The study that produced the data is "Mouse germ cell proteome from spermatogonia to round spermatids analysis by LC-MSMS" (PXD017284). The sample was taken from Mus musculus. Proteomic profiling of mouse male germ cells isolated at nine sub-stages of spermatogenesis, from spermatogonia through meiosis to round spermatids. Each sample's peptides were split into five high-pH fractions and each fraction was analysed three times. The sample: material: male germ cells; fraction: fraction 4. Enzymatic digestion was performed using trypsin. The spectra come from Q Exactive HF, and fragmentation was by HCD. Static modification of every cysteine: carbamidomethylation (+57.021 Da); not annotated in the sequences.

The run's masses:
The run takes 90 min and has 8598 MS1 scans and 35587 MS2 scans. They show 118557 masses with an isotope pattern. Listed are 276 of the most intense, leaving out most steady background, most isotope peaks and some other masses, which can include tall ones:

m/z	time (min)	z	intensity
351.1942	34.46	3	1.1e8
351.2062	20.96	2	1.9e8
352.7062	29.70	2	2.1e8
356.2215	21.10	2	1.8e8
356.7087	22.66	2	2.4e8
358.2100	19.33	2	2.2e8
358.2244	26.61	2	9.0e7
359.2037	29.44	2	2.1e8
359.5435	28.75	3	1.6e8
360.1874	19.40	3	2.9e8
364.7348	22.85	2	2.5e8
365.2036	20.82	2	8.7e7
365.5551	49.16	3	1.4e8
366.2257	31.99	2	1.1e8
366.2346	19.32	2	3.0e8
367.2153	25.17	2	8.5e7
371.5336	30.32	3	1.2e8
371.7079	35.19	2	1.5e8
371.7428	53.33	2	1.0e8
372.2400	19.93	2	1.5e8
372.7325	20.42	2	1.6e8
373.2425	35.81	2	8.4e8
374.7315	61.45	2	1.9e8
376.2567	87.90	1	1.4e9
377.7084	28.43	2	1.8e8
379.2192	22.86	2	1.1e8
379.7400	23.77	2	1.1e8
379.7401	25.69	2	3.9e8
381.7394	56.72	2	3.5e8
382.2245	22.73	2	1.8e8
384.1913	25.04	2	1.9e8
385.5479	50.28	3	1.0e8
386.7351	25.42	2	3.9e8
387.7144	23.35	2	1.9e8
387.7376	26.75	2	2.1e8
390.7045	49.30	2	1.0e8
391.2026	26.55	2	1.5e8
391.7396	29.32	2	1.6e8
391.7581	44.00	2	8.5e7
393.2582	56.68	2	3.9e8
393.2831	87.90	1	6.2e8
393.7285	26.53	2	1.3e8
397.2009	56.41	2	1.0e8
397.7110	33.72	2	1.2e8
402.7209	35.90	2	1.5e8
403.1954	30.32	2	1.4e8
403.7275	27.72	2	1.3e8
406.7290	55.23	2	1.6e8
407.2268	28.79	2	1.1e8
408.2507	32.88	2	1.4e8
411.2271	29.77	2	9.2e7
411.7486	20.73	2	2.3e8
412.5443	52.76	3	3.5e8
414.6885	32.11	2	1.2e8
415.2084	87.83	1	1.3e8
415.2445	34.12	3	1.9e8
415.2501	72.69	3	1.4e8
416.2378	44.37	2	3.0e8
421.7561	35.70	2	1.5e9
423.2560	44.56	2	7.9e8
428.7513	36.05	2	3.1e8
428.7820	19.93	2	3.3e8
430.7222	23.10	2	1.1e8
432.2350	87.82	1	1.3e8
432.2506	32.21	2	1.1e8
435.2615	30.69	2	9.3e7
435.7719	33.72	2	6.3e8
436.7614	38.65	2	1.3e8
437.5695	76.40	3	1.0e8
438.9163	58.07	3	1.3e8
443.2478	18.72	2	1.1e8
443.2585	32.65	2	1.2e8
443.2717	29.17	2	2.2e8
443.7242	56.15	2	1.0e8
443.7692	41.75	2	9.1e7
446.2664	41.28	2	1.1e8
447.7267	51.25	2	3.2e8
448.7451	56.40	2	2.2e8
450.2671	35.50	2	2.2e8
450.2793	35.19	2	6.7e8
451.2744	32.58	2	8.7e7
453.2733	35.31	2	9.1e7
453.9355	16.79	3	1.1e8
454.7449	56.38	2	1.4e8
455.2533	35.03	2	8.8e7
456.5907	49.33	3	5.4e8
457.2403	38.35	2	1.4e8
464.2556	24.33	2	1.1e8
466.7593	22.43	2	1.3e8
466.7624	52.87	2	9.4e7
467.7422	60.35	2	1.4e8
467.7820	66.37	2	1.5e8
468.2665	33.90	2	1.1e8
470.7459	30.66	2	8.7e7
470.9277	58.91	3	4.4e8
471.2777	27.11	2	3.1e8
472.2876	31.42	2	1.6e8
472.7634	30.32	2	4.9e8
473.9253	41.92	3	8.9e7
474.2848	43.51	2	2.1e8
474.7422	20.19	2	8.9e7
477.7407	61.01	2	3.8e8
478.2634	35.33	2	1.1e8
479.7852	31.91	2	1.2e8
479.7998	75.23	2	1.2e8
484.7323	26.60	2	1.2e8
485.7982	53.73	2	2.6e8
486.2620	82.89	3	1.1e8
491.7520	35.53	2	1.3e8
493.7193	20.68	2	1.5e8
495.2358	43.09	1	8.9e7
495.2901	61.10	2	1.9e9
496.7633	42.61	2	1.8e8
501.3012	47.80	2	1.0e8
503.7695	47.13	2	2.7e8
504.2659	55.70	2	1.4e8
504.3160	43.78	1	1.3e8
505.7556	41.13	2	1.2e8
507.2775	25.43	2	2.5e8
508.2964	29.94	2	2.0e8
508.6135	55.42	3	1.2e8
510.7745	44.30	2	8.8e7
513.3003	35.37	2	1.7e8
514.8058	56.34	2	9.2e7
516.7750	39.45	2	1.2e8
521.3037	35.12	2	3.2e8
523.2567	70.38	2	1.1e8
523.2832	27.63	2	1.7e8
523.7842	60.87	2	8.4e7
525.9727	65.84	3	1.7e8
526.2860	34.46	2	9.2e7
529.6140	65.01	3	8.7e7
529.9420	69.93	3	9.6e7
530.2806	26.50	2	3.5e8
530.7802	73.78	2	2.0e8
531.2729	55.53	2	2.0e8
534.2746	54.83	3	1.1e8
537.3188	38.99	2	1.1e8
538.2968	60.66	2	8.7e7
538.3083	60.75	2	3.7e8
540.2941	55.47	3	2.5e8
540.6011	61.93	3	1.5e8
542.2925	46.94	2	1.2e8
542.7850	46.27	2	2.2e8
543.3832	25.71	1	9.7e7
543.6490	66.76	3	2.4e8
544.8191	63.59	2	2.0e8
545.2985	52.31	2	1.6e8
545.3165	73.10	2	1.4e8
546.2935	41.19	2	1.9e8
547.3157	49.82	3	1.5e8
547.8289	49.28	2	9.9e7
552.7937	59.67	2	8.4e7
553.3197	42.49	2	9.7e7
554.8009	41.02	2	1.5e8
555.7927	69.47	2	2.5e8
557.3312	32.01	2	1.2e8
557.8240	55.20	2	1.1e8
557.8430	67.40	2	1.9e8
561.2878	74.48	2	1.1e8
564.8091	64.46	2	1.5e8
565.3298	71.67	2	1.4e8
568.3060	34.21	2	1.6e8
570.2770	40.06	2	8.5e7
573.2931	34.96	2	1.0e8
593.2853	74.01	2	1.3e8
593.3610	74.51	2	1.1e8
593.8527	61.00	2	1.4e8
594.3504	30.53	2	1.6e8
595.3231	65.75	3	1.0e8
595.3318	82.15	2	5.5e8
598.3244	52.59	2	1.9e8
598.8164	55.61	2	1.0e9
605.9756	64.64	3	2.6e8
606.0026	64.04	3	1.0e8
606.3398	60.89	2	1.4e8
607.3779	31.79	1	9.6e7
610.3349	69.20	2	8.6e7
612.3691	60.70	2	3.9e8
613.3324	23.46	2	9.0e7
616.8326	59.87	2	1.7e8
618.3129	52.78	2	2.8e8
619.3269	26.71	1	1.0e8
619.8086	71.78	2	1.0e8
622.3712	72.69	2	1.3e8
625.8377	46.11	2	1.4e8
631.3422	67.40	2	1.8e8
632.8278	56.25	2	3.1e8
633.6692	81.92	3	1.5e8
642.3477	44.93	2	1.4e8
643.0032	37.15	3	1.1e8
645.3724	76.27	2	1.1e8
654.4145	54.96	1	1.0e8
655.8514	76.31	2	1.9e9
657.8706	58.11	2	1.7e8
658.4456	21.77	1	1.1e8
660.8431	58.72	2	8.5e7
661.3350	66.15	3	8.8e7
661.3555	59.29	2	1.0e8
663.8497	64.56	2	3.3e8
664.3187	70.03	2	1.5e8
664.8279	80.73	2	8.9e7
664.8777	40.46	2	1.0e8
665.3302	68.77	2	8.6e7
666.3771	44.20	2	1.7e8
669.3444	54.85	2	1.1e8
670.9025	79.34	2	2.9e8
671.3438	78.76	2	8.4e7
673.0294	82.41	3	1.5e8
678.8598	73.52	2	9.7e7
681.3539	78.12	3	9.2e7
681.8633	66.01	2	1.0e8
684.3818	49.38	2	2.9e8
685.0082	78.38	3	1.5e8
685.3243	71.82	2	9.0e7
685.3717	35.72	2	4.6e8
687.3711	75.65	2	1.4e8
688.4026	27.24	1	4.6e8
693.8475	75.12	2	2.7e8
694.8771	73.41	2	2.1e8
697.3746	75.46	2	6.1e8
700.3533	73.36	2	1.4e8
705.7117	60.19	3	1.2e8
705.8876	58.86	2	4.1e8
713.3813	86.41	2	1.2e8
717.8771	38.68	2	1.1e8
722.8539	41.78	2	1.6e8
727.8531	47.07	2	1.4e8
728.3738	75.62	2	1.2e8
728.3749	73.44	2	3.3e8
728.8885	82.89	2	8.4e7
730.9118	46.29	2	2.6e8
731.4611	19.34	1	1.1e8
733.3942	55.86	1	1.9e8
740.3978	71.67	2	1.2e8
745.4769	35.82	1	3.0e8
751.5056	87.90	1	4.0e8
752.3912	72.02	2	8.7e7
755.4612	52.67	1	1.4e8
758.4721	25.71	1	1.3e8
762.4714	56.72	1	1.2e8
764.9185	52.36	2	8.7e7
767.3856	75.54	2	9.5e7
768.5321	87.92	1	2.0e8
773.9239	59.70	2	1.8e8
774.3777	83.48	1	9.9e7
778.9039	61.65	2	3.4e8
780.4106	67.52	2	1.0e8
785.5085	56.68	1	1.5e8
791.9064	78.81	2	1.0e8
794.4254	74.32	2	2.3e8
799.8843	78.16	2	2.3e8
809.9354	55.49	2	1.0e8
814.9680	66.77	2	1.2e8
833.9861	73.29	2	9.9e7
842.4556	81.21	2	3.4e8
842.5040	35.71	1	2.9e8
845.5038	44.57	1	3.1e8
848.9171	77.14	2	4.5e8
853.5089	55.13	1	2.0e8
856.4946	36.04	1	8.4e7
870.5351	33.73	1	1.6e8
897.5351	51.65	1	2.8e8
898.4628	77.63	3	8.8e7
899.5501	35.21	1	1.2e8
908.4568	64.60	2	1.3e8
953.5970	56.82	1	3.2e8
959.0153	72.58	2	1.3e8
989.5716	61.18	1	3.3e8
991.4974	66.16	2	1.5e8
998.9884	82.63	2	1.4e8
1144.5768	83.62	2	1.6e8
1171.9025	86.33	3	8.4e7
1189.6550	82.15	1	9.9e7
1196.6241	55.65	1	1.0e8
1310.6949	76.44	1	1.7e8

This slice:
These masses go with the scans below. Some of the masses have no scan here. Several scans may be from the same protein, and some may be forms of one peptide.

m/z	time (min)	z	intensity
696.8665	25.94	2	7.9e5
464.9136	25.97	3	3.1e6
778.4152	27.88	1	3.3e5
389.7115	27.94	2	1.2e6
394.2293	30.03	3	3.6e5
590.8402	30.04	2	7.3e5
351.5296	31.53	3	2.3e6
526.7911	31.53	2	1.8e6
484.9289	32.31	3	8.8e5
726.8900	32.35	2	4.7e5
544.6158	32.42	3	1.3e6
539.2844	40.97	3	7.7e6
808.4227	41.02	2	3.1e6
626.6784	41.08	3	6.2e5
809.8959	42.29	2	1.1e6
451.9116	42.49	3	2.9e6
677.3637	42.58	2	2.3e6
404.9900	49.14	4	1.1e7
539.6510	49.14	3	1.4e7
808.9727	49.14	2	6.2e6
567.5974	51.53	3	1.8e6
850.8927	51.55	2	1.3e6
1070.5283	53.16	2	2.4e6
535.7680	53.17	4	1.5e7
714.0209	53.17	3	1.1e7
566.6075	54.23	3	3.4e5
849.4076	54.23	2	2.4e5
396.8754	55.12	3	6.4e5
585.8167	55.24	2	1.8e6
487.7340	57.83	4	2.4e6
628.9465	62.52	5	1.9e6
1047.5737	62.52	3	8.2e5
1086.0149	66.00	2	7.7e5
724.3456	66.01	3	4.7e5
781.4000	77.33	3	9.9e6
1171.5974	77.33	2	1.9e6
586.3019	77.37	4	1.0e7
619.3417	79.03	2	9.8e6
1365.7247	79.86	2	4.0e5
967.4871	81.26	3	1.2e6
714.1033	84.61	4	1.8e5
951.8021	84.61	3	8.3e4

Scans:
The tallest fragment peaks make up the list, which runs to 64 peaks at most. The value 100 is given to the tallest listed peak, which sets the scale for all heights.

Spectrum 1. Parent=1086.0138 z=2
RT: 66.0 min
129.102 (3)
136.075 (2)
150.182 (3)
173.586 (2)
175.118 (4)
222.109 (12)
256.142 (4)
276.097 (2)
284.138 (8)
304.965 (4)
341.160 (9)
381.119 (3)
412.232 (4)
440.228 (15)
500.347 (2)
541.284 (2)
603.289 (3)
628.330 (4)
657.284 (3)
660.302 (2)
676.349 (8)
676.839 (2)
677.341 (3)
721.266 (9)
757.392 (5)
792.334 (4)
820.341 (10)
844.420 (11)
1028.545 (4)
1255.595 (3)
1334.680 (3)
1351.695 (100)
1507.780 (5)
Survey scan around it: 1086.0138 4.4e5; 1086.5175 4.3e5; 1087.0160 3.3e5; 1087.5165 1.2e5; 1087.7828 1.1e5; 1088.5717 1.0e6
Best hit: YGCPWGVPPEAISPGNVQSR, fairly confident, 90%
Assigned peaks: 136.075 [imm. Y] | 175.118 [y1] | 256.142 [int. PW-CO] | 284.138 [int. PW] | 341.160 [int. PWG] | 381.119 [b3] | 440.228 [int. PWGV] | 676.349 [y13++] | 757.392 [y7] | 820.341 [b7] | 844.420 [y8] | 1028.545 [y10] | 1351.695 [y13] | 1507.780 [y15]

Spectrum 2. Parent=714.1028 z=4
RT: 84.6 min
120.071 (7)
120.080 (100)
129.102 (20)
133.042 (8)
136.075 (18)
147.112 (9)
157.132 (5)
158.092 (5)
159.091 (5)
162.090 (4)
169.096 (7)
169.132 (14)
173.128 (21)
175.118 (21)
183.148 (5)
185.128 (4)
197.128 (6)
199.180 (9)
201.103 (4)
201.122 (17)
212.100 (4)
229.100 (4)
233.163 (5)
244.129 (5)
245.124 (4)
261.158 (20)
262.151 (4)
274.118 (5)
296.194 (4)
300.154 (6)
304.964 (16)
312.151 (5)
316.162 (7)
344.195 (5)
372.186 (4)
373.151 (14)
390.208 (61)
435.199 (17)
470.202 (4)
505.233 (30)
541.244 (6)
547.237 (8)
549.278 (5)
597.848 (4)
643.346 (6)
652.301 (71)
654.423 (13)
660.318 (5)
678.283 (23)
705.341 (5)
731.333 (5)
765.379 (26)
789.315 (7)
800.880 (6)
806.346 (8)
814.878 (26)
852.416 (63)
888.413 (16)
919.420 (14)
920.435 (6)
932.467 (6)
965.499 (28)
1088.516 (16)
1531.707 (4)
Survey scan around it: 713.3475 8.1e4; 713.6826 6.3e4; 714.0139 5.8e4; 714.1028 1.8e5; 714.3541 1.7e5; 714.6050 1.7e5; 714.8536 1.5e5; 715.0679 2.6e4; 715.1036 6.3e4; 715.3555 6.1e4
Best hit: KQDASEKDSVPMGSPAFLLSLFDGGTR, fairly confident, 90%
Assigned peaks: 120.080 [b2-H2O++] | 158.092 [y1-NH3] | 169.096 [int. PA] | 169.132 [int. VP-CO] | 173.128 [int. LS-CO] | 175.118 [y1] | 197.128 [int. VP] | 201.103 [int. PM-CO] | 201.122 [int. LS] | 229.100 [int. PM] | 233.163 [int. FL-CO] | 244.129 [int. KD] | 261.158 [int. FL] | 316.162 [y3-NH3] | 344.195 [a3] | 372.186 [b3] | 373.151 [int. PMGS] | 390.208 [y4] | 470.202 [int. PMGSP] | 505.233 [y5] | 541.244 [int. PMGSPA] | 652.301 [y6] | 765.379 [y7] | 814.878 [b16++] | 852.416 [y8] | 888.413 [b17++] | 965.499 [y9] | 1088.516 [b10]
Looks chimeric with: LADPVFIGFCVLQGADCGAK, charge 3, m/z 713.35; its peaks: 147.112 [y1] | 185.128 [b2] | 300.154 [b3] | 435.199 [y4] | 678.283 [y7] | 806.346 [y8] | 919.420 [y9]

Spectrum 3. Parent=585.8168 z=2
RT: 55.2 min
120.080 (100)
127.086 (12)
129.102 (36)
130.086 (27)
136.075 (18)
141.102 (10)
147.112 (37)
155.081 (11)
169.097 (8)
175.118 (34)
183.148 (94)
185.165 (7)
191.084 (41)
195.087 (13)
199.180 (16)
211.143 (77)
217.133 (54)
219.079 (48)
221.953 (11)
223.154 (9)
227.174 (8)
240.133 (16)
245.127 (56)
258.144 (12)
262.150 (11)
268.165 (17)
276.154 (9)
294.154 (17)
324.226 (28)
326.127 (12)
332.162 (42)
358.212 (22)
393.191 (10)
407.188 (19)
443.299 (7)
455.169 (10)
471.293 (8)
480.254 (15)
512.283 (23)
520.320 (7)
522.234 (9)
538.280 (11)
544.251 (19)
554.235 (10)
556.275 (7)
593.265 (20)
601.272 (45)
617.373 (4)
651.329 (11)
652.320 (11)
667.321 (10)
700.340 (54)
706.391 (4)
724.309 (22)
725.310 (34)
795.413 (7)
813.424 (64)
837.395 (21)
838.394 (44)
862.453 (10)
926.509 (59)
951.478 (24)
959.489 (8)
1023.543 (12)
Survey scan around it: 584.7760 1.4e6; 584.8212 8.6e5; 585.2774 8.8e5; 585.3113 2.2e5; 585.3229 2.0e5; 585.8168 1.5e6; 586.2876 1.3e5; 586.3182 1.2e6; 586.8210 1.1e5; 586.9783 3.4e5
Best hit: FPLLVGHMEK, confident, 99%
Assigned peaks: 120.080 [imm. F] | 129.102 [y1-H2O] | 130.086 [y1-NH3] | 147.112 [y1] | 183.148 [int. PL-CO] | 195.087 [int. GH] | 199.180 [int. LL-CO] | 211.143 [int. PL] | 217.133 [a2] | 227.174 [int. LL] | 245.127 [b2] | 258.144 [y2-H2O] | 276.154 [y2] | 294.154 [int. VGH] | 324.226 [int. PLL] | 326.127 [int. GHM] | 358.212 [b3] | 443.299 [a4] | 455.169 [int. GHME] | 471.293 [b4] | 512.283 [y9++] | 544.251 [y4] | 601.272 [y5] | 617.373 [int. PLLVGH] | 700.340 [y6] | 795.413 [y7-H2O] | 813.424 [y7] | 926.509 [y8]

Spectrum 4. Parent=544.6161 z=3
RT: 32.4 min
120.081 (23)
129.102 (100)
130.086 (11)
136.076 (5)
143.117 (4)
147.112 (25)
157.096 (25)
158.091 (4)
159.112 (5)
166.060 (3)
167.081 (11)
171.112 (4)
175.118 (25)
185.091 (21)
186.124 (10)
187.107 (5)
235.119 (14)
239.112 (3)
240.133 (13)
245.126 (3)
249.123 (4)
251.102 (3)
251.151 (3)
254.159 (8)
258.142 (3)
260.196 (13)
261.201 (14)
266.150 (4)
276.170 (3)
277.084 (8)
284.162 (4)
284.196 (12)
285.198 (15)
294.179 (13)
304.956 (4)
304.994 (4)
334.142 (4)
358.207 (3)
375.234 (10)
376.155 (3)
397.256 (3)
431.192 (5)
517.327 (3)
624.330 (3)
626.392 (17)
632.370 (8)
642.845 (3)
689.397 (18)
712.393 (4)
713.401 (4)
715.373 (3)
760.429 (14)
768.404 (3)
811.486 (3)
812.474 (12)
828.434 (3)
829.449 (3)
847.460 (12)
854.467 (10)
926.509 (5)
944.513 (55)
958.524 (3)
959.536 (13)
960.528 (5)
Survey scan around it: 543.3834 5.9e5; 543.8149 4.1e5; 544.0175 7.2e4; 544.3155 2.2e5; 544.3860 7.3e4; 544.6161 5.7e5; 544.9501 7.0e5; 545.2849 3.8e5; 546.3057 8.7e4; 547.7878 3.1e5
Best hit: PSVM[Oxidation]EKPSAGSGILSR, confident, 99%
Assigned peaks: 157.096 [a2] | 158.091 [y1-NH3] | 167.081 [b2-H2O] | 175.118 [y1] | 185.091 [b2] | 240.133 [int. SGI-H2O] | 245.126 [y2-NH3] | 258.142 [int. SGI] | 266.150 [b3-H2O] | 284.162 [b3] | 284.196 [int. GIL] | 334.142 [int. SVM[Oxidation]] | 358.207 [y3-NH3] | 375.234 [y3] | 376.155 [int. VM[Oxidation]E] | 431.192 [b4] | 624.330 [b6-CH4SO] | 632.370 [y6] | 689.397 [y7] | 715.373 [y14-H2O++] | 760.429 [y8] | 829.449 [y9-H2O] | 847.460 [y9] | 926.509 [y10-H2O] | 944.513 [y10]

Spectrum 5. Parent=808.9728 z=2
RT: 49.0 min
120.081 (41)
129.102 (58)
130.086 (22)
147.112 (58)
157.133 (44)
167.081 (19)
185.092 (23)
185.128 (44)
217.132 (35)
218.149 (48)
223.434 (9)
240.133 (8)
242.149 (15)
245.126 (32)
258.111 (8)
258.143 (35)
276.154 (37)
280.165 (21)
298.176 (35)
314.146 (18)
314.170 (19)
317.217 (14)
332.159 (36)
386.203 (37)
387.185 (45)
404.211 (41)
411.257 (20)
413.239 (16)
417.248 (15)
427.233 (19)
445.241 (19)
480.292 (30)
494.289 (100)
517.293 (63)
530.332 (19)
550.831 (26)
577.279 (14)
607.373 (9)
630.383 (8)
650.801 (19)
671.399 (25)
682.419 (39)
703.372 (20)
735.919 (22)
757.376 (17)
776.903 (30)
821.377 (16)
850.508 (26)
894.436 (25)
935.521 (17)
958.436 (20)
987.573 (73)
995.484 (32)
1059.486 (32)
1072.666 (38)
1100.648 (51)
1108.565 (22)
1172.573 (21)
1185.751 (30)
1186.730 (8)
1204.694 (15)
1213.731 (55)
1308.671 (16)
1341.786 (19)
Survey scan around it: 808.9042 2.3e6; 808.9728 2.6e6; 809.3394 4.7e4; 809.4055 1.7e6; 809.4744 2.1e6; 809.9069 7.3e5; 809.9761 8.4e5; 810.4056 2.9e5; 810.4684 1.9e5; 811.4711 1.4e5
Best hit: ALEVIRPAHILQEK, confident, 99%
Assigned peaks: 129.102 [y1-H2O] | 130.086 [y1-NH3] | 147.112 [y1] | 157.133 [a2] | 185.128 [b2] | 242.149 [int. LQ] | 258.143 [y2-H2O] | 276.154 [y2] | 314.170 [b3] | 386.203 [y3-H2O] | 387.185 [y3-NH3] | 404.211 [y3] | 413.239 [b4] | 417.248 [b8-NH3++] | 494.289 [b9++] | 517.293 [y4] | 550.831 [b10++] | 607.373 [b11++] | 630.383 [y5] | 671.399 [b12++] | 682.419 [b6] | 735.919 [b13++] | 850.508 [b8] | 935.521 [y8] | 987.573 [b9] | 1100.648 [b10] | 1204.694 [y10] | 1213.731 [b11] | 1341.786 [b12]
Looks chimeric with: FPSLLTHNENM[Oxidation]VAK, charge 2, m/z 808.90; its peaks: 218.149 [y2] | 245.126 [b2] | 317.217 [y3] | 332.159 [b3] | 445.241 [b4] | 821.377 [y7] | 958.436 [y8] | 1059.486 [y9] | 1172.573 [y10]

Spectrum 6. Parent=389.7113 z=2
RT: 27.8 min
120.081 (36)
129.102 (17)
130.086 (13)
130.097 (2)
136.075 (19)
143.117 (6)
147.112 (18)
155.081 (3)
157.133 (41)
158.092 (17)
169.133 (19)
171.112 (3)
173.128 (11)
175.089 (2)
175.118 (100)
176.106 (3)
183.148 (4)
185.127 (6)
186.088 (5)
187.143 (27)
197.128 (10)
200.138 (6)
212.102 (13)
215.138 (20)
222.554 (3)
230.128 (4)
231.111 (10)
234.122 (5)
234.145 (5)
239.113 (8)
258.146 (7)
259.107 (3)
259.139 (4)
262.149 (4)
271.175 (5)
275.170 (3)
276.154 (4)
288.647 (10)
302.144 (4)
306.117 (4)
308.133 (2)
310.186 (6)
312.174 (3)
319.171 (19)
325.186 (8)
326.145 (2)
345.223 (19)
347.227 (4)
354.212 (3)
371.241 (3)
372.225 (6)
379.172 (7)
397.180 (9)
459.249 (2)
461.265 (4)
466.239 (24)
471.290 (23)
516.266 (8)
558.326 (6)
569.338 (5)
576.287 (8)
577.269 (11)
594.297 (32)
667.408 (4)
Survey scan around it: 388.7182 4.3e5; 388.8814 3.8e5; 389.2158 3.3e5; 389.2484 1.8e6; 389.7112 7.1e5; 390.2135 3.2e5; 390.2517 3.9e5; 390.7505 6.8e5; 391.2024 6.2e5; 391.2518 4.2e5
Best hit: AIQFGSR, fairly confident, 85%
Assigned peaks: 120.081 [imm. F] | 157.133 [a2] | 158.092 [y1-NH3] | 175.118 [y1] | 185.127 [b2] | 262.149 [y2] | 288.647 [y5-H2O++] | 302.144 [y3-NH3] | 319.171 [y3] | 466.239 [y4] | 576.287 [y5-H2O] | 577.269 [y5-NH3] | 594.297 [y5]

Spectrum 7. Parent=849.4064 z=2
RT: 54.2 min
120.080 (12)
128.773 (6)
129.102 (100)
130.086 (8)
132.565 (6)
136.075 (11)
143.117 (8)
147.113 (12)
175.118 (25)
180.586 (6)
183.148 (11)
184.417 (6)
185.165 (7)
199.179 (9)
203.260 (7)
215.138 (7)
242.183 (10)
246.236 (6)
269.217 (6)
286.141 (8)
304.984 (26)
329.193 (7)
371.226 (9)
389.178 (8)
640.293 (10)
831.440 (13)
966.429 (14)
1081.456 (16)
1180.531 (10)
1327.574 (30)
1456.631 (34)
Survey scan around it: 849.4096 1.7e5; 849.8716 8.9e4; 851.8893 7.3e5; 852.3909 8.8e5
Best hit: LKEFVDYYYSTNR, confident, 99%
Assigned peaks: 120.080 [imm. F] | 136.075 [imm. Y] | 175.118 [y1] | 242.183 [b2] | 371.226 [b3] | 640.293 [y5] | 966.429 [y7] | 1081.456 [y8] | 1180.531 [y9] | 1327.574 [y10] | 1456.631 [y11]

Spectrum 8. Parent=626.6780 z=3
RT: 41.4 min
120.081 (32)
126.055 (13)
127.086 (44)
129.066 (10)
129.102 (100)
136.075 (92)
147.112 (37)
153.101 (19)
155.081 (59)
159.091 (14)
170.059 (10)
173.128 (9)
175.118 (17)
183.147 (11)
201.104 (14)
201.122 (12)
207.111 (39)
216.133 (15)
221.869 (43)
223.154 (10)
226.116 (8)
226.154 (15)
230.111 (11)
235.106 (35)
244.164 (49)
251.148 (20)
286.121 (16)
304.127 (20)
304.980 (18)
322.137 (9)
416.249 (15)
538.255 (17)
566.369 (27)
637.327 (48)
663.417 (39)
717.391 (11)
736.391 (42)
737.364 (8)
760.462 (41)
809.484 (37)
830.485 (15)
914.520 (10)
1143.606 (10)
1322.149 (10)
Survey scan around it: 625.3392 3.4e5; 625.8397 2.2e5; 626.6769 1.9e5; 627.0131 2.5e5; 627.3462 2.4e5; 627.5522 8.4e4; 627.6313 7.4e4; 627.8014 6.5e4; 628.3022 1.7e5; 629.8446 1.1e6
Best hit: HISAEVVPMGPPPPPKPK, confident, 99%
Assigned peaks: 129.102 [y1-H2O] | 147.112 [y1] | 223.154 [a2] | 226.154 [y2-H2O] | 244.164 [y2] | 251.148 [b2] | 286.121 [int. PMG] | 538.255 [b5] | 566.369 [y5] | 637.327 [b6] | 663.417 [y6] | 736.391 [b7] | 760.462 [y7]

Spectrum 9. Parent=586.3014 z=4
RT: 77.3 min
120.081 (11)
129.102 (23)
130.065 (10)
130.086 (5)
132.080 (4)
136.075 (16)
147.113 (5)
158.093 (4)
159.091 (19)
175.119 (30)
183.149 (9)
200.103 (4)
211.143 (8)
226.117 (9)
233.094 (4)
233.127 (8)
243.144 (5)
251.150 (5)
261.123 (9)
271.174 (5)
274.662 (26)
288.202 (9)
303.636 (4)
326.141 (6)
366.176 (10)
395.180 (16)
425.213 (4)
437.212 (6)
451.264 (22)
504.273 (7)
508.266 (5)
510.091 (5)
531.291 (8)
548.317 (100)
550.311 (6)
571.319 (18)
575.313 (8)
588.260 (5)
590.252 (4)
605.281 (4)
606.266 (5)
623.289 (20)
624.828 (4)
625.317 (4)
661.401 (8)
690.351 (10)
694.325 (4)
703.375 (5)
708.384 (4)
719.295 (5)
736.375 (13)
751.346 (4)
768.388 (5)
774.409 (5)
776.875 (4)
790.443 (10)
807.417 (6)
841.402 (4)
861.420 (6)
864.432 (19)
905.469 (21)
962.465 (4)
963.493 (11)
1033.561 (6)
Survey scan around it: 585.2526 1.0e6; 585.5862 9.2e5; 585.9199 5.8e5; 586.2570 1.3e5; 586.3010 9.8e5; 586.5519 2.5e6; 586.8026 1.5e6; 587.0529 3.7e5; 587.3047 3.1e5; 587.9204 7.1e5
Best hit: WAHLDIAGVMTNKDEIPYLR, confident, 99%
Assigned peaks: 136.075 [imm. Y] | 158.093 [y1-NH3] | 159.091 [imm. W] | 175.119 [y1] | 183.149 [int. IP-CO] | 211.143 [int. IP] | 233.094 [int. MT] | 233.127 [int. PY-CO] | 243.144 [int. NK] | 251.150 [int. HL] | 261.123 [int. PY] | 271.174 [y2-NH3] | 274.662 [y4++] | 288.202 [y2] | 366.176 [int. HLD] | 395.180 [b3] | 437.212 [int. AHLD] | 451.264 [y3] | 508.266 [b4] | 531.291 [y4-NH3] | 548.317 [y4] | 605.281 [b5-H2O] | 623.289 [b5] | 624.828 [y10++] | 661.401 [y5] | 690.351 [y11++] | 708.384 [a6] | 736.375 [b6] | 768.388 [y13++] | 776.875 [b14++] | 790.443 [y6] | 807.417 [b7] | 841.402 [b15++] | 864.432 [b8] | 905.469 [y7] | 963.493 [b9] | 1033.561 [y8]

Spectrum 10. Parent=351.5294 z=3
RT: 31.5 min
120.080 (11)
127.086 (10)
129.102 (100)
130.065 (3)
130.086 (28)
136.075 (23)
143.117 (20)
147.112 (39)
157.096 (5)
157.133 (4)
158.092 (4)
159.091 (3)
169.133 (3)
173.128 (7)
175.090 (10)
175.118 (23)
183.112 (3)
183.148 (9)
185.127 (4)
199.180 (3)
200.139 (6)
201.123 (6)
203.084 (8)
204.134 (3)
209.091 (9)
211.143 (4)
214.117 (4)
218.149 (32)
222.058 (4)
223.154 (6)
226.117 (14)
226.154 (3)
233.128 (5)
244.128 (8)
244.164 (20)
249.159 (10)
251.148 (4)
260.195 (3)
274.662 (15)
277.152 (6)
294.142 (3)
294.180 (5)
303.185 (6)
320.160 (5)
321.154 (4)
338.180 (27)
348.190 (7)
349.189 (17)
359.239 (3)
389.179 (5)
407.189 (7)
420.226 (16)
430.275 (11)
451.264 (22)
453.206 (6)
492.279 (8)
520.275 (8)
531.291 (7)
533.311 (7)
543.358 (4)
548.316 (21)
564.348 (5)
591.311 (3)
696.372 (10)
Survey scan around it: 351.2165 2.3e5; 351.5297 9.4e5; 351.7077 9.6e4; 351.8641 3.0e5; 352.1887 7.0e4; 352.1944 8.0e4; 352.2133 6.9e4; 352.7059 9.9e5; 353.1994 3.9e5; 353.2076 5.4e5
Best hit: LDKYIAMAK, confident, 99%
Assigned peaks: 129.102 [y1-H2O] | 130.086 [y1-NH3] | 136.075 [imm. Y] | 147.112 [y1] | 200.139 [y2-H2O] | 201.123 [a2] | 218.149 [y2] | 348.190 [int. YIA] | 349.189 [y3] | 407.189 [int. DKY] | 420.226 [y4] | 492.279 [a4] | 520.275 [b4] | 533.311 [y5] | 696.372 [y6]

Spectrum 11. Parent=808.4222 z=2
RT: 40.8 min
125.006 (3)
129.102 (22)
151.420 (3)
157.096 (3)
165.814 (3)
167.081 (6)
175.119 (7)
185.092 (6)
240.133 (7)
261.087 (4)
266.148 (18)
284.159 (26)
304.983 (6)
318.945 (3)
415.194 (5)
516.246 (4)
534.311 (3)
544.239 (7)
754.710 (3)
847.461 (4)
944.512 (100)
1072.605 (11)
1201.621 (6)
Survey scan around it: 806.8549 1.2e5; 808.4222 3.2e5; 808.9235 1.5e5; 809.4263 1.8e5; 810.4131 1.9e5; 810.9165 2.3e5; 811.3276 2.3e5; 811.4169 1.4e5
Compared with scan 4, the neutral mass is about 16.00 Da lighter. Recurring here: that scan's b2, b3, y1, y9 and y10. Shifted by that mass: scan 4's b4 to 415.194.
Best hit: PSVMEKPSAGSGILSR, fairly confident, 90%
Assigned peaks: 157.096 [a2] | 167.081 [b2-H2O] | 175.119 [y1] | 185.092 [b2] | 261.087 [int. ME] | 266.148 [b3-H2O] | 284.159 [b3] | 415.194 [b4] | 516.246 [a5] | 544.239 [b5] | 847.461 [y9] | 944.512 [y10] | 1072.605 [y11]

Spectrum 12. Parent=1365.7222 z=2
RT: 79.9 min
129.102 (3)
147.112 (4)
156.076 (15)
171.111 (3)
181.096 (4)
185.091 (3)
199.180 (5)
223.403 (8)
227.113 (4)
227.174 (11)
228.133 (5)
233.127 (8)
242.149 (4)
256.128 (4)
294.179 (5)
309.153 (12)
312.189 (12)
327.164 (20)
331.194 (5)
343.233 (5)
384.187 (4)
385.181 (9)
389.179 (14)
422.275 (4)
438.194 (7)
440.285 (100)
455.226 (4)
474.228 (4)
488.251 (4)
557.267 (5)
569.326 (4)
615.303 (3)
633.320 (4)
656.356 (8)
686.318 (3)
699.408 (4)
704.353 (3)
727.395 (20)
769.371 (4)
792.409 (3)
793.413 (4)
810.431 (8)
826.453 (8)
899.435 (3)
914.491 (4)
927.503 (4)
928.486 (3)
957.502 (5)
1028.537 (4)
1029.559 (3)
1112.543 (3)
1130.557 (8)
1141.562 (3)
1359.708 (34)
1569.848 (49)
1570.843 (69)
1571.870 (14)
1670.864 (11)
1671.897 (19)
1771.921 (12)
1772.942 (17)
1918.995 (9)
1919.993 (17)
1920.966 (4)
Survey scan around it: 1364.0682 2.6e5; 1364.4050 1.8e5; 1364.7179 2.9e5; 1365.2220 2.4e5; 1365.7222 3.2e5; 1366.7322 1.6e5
Best hit: LLEAGPTQFTTPLPSFTTVASEPPVK isolated at M+2, confident, 99%
Assigned peaks: 129.102 [y1-H2O] | 147.112 [y1] | 171.111 [int. VA] | 185.091 [int. PS] | 199.180 [a2] | 227.174 [b2] | 256.128 [int. GPT] | 294.179 [int. PPV] | 309.153 [int. PTQ-H2O] | 312.189 [int. TPL] | 327.164 [int. PTQ] | 343.233 [y3] | 384.187 [int. GPTQ] | 422.275 [y4-H2O] | 440.285 [y4] | 569.326 [y5] | 633.320 [int. PSFTTV] | 656.356 [y6] | 727.395 [y7] | 792.409 [b8-H2O] | 793.413 [b8-NH3] | 810.431 [b8] | 826.453 [y8] | 927.503 [y9] | 957.502 [b9] | 1359.708 [y13] | 1569.848 [y15] | 1570.843 [y15 isotope] | 1771.921 [y17] | 1918.995 [y18] | 1919.993 [y18 isotope]

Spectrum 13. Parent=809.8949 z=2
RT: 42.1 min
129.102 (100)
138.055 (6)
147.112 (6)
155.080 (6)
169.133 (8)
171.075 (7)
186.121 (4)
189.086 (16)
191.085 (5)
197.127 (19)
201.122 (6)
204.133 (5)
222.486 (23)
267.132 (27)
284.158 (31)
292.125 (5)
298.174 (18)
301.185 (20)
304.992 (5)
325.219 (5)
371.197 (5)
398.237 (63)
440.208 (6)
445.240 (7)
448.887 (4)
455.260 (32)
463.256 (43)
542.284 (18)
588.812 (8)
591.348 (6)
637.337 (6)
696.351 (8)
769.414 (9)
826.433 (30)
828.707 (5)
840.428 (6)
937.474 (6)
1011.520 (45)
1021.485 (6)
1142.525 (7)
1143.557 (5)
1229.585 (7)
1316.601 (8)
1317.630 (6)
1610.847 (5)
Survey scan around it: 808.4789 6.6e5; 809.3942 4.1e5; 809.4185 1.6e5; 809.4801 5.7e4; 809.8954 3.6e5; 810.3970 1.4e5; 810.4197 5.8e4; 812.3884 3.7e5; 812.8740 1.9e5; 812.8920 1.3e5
Best hit: STLSSMGQGGGLSGPPGK isolated at M+1, confident, 99%
Assigned peaks: 129.102 [y1-H2O] | 147.112 [y1] | 155.080 [int. GP] | 171.075 [b2-H2O] | 186.121 [y2-H2O] | 189.086 [b2] | 201.122 [int. LS] | 204.133 [y2] | 284.158 [b3-H2O] | 301.185 [y3] | 371.197 [b4-H2O] | 398.237 [y4] | 455.260 [y5] | 542.284 [y6] | 769.414 [y9] | 826.433 [y10] | 937.474 [y11-NH3] | 1011.520 [y12] | 1229.585 [y14] | 1316.601 [y15]

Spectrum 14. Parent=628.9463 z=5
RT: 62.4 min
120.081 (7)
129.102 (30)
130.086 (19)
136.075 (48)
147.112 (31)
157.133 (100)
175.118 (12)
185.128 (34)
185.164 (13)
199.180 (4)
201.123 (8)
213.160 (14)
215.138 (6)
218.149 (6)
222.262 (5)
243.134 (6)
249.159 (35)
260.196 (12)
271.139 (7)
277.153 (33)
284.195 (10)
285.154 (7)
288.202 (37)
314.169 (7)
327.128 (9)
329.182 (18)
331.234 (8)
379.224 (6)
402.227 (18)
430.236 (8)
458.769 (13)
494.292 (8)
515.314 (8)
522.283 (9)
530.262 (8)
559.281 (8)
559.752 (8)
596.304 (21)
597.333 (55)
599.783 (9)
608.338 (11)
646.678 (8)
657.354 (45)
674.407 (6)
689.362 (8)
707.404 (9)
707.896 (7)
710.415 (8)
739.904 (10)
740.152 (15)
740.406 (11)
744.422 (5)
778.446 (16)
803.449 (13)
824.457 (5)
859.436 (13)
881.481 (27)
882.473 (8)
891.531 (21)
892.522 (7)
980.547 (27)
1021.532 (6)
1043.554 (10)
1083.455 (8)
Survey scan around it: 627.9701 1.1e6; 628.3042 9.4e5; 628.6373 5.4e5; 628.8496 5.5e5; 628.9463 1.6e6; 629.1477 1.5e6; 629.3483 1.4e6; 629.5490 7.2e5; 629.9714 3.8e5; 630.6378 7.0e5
Compared with scan 5, this peptide measures about 1523.76 Da heavier. The peaks in common include that scan's b2, b3 and y1.
Best hit: ALEVIRPAHILQEKEEQHQLAVNAYLK, fairly confident, 90%
Assigned peaks: 129.102 [y1-H2O] | 130.086 [y1-NH3] | 136.075 [imm. Y] | 147.112 [y1] | 157.133 [a2] | 185.128 [b2] | 260.196 [y2] | 284.195 [int. LAV] | 285.154 [int. AVN] | 314.169 [b3] | 494.292 [y4] | 608.338 [y5] | 707.404 [y6] | 778.446 [y7] | 891.531 [y8]

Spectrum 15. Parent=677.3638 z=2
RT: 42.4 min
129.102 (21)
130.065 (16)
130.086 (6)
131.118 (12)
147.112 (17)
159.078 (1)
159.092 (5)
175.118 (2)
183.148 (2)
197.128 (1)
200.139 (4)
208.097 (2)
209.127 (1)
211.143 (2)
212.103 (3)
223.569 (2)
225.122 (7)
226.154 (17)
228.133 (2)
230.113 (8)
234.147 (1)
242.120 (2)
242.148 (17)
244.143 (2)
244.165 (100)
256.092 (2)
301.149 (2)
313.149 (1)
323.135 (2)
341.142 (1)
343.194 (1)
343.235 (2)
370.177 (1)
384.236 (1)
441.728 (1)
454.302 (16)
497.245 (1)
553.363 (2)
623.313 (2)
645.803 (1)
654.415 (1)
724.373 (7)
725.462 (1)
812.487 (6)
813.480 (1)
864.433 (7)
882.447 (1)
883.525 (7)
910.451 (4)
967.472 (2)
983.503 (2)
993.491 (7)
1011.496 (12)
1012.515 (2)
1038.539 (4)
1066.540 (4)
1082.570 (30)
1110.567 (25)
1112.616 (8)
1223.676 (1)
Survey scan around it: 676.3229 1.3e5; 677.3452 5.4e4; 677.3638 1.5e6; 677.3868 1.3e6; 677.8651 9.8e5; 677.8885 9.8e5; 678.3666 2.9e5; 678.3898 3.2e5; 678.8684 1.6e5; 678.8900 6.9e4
Best hit: NIRPNEWTVPK, confident, 99%
Assigned peaks: 129.102 [y1-H2O] | 130.086 [y1-NH3] | 147.112 [y1] | 159.092 [imm. W] | 197.128 [int. VP] | 200.139 [a2] | 212.103 [int. PN] | 226.154 [y2-H2O] | 228.133 [b2] | 244.165 [y2] | 343.235 [y3] | 384.236 [b3] | 497.245 [b8-H2O++] | 724.373 [b6] | 910.451 [b7] | 983.503 [a8] | 993.491 [b8-H2O] | 1011.496 [b8] | 1082.570 [a9] | 1110.567 [b9]

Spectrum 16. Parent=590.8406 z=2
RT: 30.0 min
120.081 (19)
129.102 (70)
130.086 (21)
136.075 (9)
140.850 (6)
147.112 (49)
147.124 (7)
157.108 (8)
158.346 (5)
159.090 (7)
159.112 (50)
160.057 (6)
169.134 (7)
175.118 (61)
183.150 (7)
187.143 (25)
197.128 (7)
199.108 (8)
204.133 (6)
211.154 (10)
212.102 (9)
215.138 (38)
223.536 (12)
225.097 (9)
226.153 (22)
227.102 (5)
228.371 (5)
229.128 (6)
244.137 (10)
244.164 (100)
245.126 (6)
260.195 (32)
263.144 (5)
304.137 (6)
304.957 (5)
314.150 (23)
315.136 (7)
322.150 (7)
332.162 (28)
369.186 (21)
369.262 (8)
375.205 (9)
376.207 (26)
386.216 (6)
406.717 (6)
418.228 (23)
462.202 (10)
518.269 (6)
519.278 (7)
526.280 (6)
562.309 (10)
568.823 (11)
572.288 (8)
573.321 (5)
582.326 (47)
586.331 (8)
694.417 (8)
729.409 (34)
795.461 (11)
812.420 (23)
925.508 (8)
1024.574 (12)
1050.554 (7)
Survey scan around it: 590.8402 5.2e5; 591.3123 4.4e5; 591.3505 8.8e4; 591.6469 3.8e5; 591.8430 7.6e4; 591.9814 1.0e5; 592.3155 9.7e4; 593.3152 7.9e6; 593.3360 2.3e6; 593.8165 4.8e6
Best hit: RVLPEVTPNR, confident, 99%
Assigned peaks: 157.108 [y1-H2O] | 175.118 [y1] | 369.186 [y3-NH3] | 369.262 [b3] | 386.216 [y3] | 406.717 [y7++] | 582.326 [precursor-NH3++] | 586.331 [y5] | 694.417 [b6] | 795.461 [b7] | 812.420 [y7] | 925.508 [y8] | 1024.574 [y9]

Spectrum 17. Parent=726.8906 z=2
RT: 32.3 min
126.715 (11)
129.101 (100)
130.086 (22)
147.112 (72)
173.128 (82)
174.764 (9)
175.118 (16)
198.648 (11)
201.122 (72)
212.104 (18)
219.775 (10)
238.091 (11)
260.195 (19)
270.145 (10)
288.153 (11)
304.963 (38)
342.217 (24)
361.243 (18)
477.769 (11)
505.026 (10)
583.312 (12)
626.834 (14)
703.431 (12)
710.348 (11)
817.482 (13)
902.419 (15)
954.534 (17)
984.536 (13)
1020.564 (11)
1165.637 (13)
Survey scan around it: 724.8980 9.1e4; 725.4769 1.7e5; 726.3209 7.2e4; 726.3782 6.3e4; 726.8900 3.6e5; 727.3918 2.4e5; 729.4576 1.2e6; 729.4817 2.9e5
Best hit: SLSPNHNTLQTLK, confident, 99%
Assigned peaks: 129.101 [y1-H2O] | 130.086 [y1-NH3] | 147.112 [y1] | 173.128 [a2] | 201.122 [b2] | 212.104 [int. PN] | 260.195 [y2] | 270.145 [b3-H2O] | 288.153 [b3] | 361.243 [y3] | 477.769 [y8++] | 583.312 [y10++] | 626.834 [y11++] | 703.431 [y6] | 817.482 [y7] | 954.534 [y8] | 1165.637 [y10]

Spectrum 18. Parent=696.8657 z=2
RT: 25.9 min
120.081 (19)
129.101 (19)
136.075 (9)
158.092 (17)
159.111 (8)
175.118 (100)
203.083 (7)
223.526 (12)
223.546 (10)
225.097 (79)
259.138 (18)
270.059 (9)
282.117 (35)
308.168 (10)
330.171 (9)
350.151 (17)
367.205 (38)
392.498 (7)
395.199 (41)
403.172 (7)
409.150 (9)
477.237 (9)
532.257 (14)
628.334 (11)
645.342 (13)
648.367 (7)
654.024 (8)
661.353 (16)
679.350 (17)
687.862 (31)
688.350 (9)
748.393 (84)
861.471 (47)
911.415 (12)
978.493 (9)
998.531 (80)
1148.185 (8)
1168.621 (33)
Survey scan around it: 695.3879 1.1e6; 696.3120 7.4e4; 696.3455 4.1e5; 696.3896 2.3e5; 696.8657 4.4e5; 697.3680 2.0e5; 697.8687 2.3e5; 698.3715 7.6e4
Best hit: HSGIHLSSGTLQR, confident, 99%
Assigned peaks: 158.092 [y1-NH3] | 175.118 [y1] | 225.097 [b2] | 282.117 [b3] | 308.168 [int. GIH] | 367.205 [a4] | 395.199 [b4] | 532.257 [b5] | 628.334 [y12++] | 645.342 [b6] | 661.353 [y6] | 687.862 [precursor-H2O++] | 688.350 [precursor-NH3++] | 748.393 [y7] | 861.471 [y8] | 998.531 [y9] | 1168.621 [y11]

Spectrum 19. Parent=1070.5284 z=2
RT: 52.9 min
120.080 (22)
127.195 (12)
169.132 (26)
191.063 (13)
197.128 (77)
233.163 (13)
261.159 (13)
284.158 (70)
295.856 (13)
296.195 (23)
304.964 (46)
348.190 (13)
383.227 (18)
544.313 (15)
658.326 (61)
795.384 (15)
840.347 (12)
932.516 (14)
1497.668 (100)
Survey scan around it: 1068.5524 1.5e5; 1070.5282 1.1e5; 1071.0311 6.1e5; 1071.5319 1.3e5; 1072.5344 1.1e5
Best hit: FLSPVVPNYDNVHPNYHK, fairly confident, 90%
Assigned peaks: 120.080 [imm. F] | 169.132 [int. PV-CO] | 197.128 [int. PV] | 233.163 [a2] | 261.159 [b2] | 284.158 [int. SPV] | 296.195 [int. PVV] | 348.190 [b3] | 383.227 [int. SPVV] | 544.313 [b5] | 658.326 [y5] | 795.384 [y6] | 1497.668 [y12]

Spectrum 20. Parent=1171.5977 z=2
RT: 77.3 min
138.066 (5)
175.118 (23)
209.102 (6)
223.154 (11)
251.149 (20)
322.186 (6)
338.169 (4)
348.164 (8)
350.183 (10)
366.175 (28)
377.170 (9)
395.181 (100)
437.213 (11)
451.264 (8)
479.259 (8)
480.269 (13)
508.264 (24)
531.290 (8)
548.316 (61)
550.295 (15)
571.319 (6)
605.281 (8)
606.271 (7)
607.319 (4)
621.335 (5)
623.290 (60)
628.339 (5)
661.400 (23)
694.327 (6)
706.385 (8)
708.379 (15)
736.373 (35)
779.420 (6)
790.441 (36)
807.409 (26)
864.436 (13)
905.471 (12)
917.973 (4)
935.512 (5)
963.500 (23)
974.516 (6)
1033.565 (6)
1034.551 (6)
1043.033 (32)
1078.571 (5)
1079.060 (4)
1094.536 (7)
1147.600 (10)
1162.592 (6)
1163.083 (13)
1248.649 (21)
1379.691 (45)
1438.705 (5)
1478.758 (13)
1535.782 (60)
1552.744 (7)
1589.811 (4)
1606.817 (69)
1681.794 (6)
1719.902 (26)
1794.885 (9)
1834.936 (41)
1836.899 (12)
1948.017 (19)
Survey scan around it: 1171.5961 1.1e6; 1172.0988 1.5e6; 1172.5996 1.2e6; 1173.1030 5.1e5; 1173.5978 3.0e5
The same neutral mass as scan 9, at another charge and at about the same time. The peaks in common include scan 9's b9, y1, y3, y4, y5, y6, y7 and y8.
Best hit: WAHLDIAGVMTNKDEIPYLR, confident, 99%
Assigned peaks: 175.118 [y1] | 209.102 [int. AH] | 223.154 [int. HL-CO] | 251.149 [int. HL] | 322.186 [int. AHL] | 366.175 [int. HLD] | 377.170 [b3-H2O] | 395.181 [b3] | 437.213 [int. AHLD] | 451.264 [y3] | 479.259 [int. HLDI] | 480.269 [a4] | 508.264 [b4] | 531.290 [y4-NH3] | 548.316 [y4] | 605.281 [b5-H2O] | 623.290 [b5] | 661.400 [y5] | 708.379 [a6] | 736.373 [b6] | 779.420 [a7] | 790.441 [y6] | 807.409 [b7] | 864.436 [b8] | 905.471 [y7] | 917.973 [y16++] | 963.500 [b9] | 974.516 [y17++] | 1033.565 [y8] | 1043.033 [y18++] | 1094.536 [b10] | 1147.600 [y9] | 1162.592 [precursor-H2O++] | 1163.083 [precursor-NH3++] | 1248.649 [y10] | 1379.691 [y11] | 1478.758 [y12] | 1535.782 [y13] | 1552.744 [b14] | 1606.817 [y14] | 1681.794 [b15] | 1719.902 [y15] | 1794.885 [b16] | 1834.936 [y16] | 1948.017 [y17]

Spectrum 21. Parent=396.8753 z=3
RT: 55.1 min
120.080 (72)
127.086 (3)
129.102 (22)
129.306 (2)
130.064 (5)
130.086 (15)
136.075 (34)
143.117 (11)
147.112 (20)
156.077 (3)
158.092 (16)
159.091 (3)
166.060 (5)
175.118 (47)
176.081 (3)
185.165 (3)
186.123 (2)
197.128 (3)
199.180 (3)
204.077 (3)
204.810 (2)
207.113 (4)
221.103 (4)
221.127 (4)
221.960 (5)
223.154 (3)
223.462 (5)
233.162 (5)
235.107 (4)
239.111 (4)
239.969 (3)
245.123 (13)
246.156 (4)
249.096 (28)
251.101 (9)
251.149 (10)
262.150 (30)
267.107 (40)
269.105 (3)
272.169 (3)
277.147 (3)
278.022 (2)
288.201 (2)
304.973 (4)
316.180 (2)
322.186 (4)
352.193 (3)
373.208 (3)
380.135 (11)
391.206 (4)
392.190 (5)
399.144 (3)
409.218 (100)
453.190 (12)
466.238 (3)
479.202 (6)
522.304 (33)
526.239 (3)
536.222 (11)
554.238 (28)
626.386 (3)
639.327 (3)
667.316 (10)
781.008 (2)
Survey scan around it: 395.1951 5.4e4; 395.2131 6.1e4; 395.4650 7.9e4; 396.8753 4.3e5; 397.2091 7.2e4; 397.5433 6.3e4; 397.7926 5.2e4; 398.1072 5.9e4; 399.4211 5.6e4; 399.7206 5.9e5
Best hit: EHMVGIIFSR, confident, 99%
Assigned peaks: 120.080 [imm. F] | 158.092 [y1-NH3] | 175.118 [y1] | 207.113 [int. FS-CO] | 235.107 [int. FS] | 239.111 [a2] | 245.123 [y2-NH3] | 249.096 [b2-H2O] | 262.150 [y2] | 267.107 [b2] | 269.105 [int. HM] | 380.135 [b3-H2O] | 391.206 [precursor-NH3+++] | 392.190 [y3-NH3] | 409.218 [y3] | 479.202 [b4-H2O] | 522.304 [y4] | 526.239 [a5] | 536.222 [b5-H2O] | 554.238 [b5] | 639.327 [a6] | 667.316 [b6]

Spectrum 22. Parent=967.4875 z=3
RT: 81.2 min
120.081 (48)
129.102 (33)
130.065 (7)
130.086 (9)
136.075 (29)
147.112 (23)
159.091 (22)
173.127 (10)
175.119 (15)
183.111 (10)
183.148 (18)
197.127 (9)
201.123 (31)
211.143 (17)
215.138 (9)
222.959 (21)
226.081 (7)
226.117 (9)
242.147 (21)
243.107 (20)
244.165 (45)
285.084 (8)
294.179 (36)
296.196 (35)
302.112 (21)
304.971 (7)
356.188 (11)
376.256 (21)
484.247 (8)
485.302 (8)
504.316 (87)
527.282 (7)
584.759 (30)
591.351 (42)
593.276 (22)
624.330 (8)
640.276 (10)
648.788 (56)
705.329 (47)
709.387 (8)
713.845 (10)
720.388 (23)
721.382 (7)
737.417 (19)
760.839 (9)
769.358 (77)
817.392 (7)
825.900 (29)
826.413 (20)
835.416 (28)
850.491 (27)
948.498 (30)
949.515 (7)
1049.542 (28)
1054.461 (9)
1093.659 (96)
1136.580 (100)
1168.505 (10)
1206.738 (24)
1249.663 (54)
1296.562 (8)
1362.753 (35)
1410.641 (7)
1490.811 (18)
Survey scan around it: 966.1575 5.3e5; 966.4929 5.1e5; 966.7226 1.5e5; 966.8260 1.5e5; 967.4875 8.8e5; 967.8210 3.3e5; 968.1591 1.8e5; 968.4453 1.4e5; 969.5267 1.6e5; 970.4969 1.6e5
Best hit: WDYHTTHINQLQLLSTIDESPIFK isolated at M+1, confident, 99%
Assigned peaks: 120.081 [imm. F] | 129.102 [y1-H2O] | 130.086 [y1-NH3] | 136.075 [imm. Y] | 147.112 [y1] | 159.091 [imm. W] | 173.127 [int. LS-CO] | 183.111 [int. LS-H2O] | 183.148 [int. PI-CO] | 197.127 [int. TI-H2O] | 201.123 [int. LS] | 211.143 [int. PI] | 215.138 [int. TI] | 242.147 [int. QL] | 243.107 [int. NQ] | 294.179 [y2] | 302.112 [b2] | 356.188 [int. INQ] | 484.247 [int. NQLQ] | 504.316 [y4] | 584.759 [b9++] | 591.351 [y5] | 640.276 [b10-NH3++] | 648.788 [b10++] | 705.329 [b11++] | 720.388 [y6] | 760.839 [b12-NH3++] | 769.358 [b12++] | 817.392 [b13-NH3++] | 825.900 [b13++] | 835.416 [y7] | 948.498 [y8] | 1049.542 [y9] | 1054.461 [b8] | 1136.580 [y10] | 1168.505 [b9] | 1249.663 [y11] | 1296.562 [b10] | 1362.753 [y12] | 1490.811 [y13]

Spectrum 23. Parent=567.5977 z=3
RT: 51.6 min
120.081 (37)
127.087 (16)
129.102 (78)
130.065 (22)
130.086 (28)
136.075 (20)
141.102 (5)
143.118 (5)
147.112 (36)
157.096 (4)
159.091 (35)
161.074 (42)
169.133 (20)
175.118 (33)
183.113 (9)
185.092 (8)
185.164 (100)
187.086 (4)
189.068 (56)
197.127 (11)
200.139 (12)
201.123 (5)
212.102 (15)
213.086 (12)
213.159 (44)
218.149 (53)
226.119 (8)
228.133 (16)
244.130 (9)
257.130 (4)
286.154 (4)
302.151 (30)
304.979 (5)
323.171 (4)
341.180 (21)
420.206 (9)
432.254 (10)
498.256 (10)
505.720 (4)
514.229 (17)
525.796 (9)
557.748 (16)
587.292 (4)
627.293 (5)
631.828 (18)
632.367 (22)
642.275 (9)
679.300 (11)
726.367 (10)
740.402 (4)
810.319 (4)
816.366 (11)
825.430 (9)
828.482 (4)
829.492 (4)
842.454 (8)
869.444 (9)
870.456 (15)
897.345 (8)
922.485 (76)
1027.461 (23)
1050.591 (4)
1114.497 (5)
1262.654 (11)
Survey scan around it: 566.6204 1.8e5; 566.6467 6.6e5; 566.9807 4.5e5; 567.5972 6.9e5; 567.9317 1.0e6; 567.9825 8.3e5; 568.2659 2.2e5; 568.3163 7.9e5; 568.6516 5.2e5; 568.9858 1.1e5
Best hit: GMLVWSPNHCVSDAK, confident, 99%
Assigned peaks: 129.102 [y1-H2O] | 130.086 [y1-NH3] | 147.112 [y1] | 159.091 [imm. W] | 161.074 [a2] | 189.068 [b2] | 200.139 [y2-H2O] | 201.123 [y2-NH3] | 218.149 [y2] | 302.151 [b3] | 420.206 [y4] | 505.720 [y9-NH3++] | 514.229 [y9++] | 557.748 [y10++] | 587.292 [b5] | 642.275 [y11-NH3++] | 679.300 [y6] | 816.366 [y7] | 1027.461 [y9] | 1114.497 [y10]
Looks chimeric with: IVLNPDKPVVEWHR, charge 3, m/z 567.98; its peaks: 175.118 [y1] | 213.159 [b2] | 498.256 [y3] | 627.293 [y4] | 726.367 [y5] | 825.430 [y6] | 922.485 [y7] | 1262.654 [y10]

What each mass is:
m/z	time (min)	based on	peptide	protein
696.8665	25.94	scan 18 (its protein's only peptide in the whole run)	HSGIHLSSGTLQR	Mis18bp1 (rests on one peptide)
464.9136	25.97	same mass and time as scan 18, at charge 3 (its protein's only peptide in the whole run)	HSGIHLSSGTLQR	Mis18bp1 (rests on one peptide)
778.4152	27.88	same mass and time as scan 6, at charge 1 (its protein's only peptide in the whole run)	AIQFGSR	Asnsd1 (rests on one peptide)
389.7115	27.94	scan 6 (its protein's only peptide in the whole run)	AIQFGSR	Asnsd1 (rests on one peptide)
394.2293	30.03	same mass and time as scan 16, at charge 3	RVLPEVTPNR	Mycbp2
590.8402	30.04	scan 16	RVLPEVTPNR	Mycbp2
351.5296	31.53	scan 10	LDKYIAMAK	Rcor2
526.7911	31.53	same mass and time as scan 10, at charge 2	LDKYIAMAK	Rcor2
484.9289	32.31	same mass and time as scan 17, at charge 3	SLSPNHNTLQTLK	Mycbp2
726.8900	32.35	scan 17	SLSPNHNTLQTLK	Mycbp2
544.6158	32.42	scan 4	PSVM[Oxidation]EKPSAGSGILSR	Rcor2
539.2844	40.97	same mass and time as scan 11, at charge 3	PSVMEKPSAGSGILSR	Rcor2
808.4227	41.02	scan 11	PSVMEKPSAGSGILSR	Rcor2
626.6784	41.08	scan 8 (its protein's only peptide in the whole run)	HISAEVVPMGPPPPPKPK	Gon4l (rests on one peptide)
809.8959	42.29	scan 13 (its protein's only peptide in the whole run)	STLSSMGQGGGLSGPPGK isolated at M+1	Gon4l (rests on one peptide)
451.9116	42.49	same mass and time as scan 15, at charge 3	NIRPNEWTVPK	Glce
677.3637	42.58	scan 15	NIRPNEWTVPK	Glce
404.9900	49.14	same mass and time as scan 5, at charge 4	ALEVIRPAHILQEK	Eif3a
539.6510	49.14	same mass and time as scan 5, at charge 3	ALEVIRPAHILQEK	Eif3a
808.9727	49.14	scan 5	ALEVIRPAHILQEK	Eif3a
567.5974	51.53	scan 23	GMLVWSPNHCVSDAK	Rcor2
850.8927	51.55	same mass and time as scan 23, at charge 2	GMLVWSPNHCVSDAK	Rcor2
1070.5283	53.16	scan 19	FLSPVVPNYDNVHPNYHK	Eif3l
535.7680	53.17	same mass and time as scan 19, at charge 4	FLSPVVPNYDNVHPNYHK	Eif3l
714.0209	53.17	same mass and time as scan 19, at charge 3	FLSPVVPNYDNVHPNYHK	Eif3l
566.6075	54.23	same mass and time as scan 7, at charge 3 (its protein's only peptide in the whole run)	LKEFVDYYYSTNR	Phf2 (rests on one peptide)
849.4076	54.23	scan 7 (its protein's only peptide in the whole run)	LKEFVDYYYSTNR	Phf2 (rests on one peptide)
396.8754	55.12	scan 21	EHMVGIIFSR	Mycbp2
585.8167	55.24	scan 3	FPLLVGHMEK	Mycbp2
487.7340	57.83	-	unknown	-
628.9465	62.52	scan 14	ALEVIRPAHILQEKEEQHQLAVNAYLK	Eif3a
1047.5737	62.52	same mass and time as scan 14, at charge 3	ALEVIRPAHILQEKEEQHQLAVNAYLK	Eif3a
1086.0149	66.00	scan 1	YGCPWGVPPEAISPGNVQSR	Man2a1
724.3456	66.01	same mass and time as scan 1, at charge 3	YGCPWGVPPEAISPGNVQSR	Man2a1
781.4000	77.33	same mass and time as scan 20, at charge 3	WAHLDIAGVMTNKDEIPYLR	Lap3
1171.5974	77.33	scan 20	WAHLDIAGVMTNKDEIPYLR	Lap3
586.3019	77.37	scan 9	WAHLDIAGVMTNKDEIPYLR	Lap3
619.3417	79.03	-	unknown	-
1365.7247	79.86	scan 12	LLEAGPTQFTTPLPSFTTVASEPPVK isolated at M+2	Brd8
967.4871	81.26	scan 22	WDYHTTHINQLQLLSTIDESPIFK isolated at M+1	Glce
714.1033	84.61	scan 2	KQDASEKDSVPMGSPAFLLSLFDGGTR	Brd8
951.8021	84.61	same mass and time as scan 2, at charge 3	KQDASEKDSVPMGSPAFLLSLFDGGTR	Brd8

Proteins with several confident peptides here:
- Scans 2 and 12: 2 peptides of Bromodomain-containing protein 8 (Brd8, Q8R3B7). These scans cover residues 343-368 and 911-937 of its 951 residues.
- Scans 3, 16, 17 and 21: 4 peptides of E3 ubiquitin-protein ligase MYCBP2 (Mycbp2, Q7TPH6). These scans cover residues 1632-1641, 2859-2871, 4021-4030 and 4135-4144 of its 4749 residues.
- Scans 4, 10, 11 and 23: 3 peptides of REST corepressor 2 (Rcor2, Q8C796). These scans cover residues 2-17 and 74-97 of its 523 residues.
- Scans 5 and 14: 2 peptides of Eukaryotic translation initiation factor 3 subunit A (Eif3a, P23116). These scans cover residues 533-559 of its 1344 residues.
- Scans 8 and 13: 2 peptides of GON-4-like protein (Gon4l, Q9DB00). These scans cover residues 440-457 and 1436-1453 of its 2260 residues.
- Scans 15 and 22: 2 peptides of D-glucuronyl C5-epimerase (Glce, Q9EPS3). These scans cover residues 245-255 and 577-600 of its 618 residues.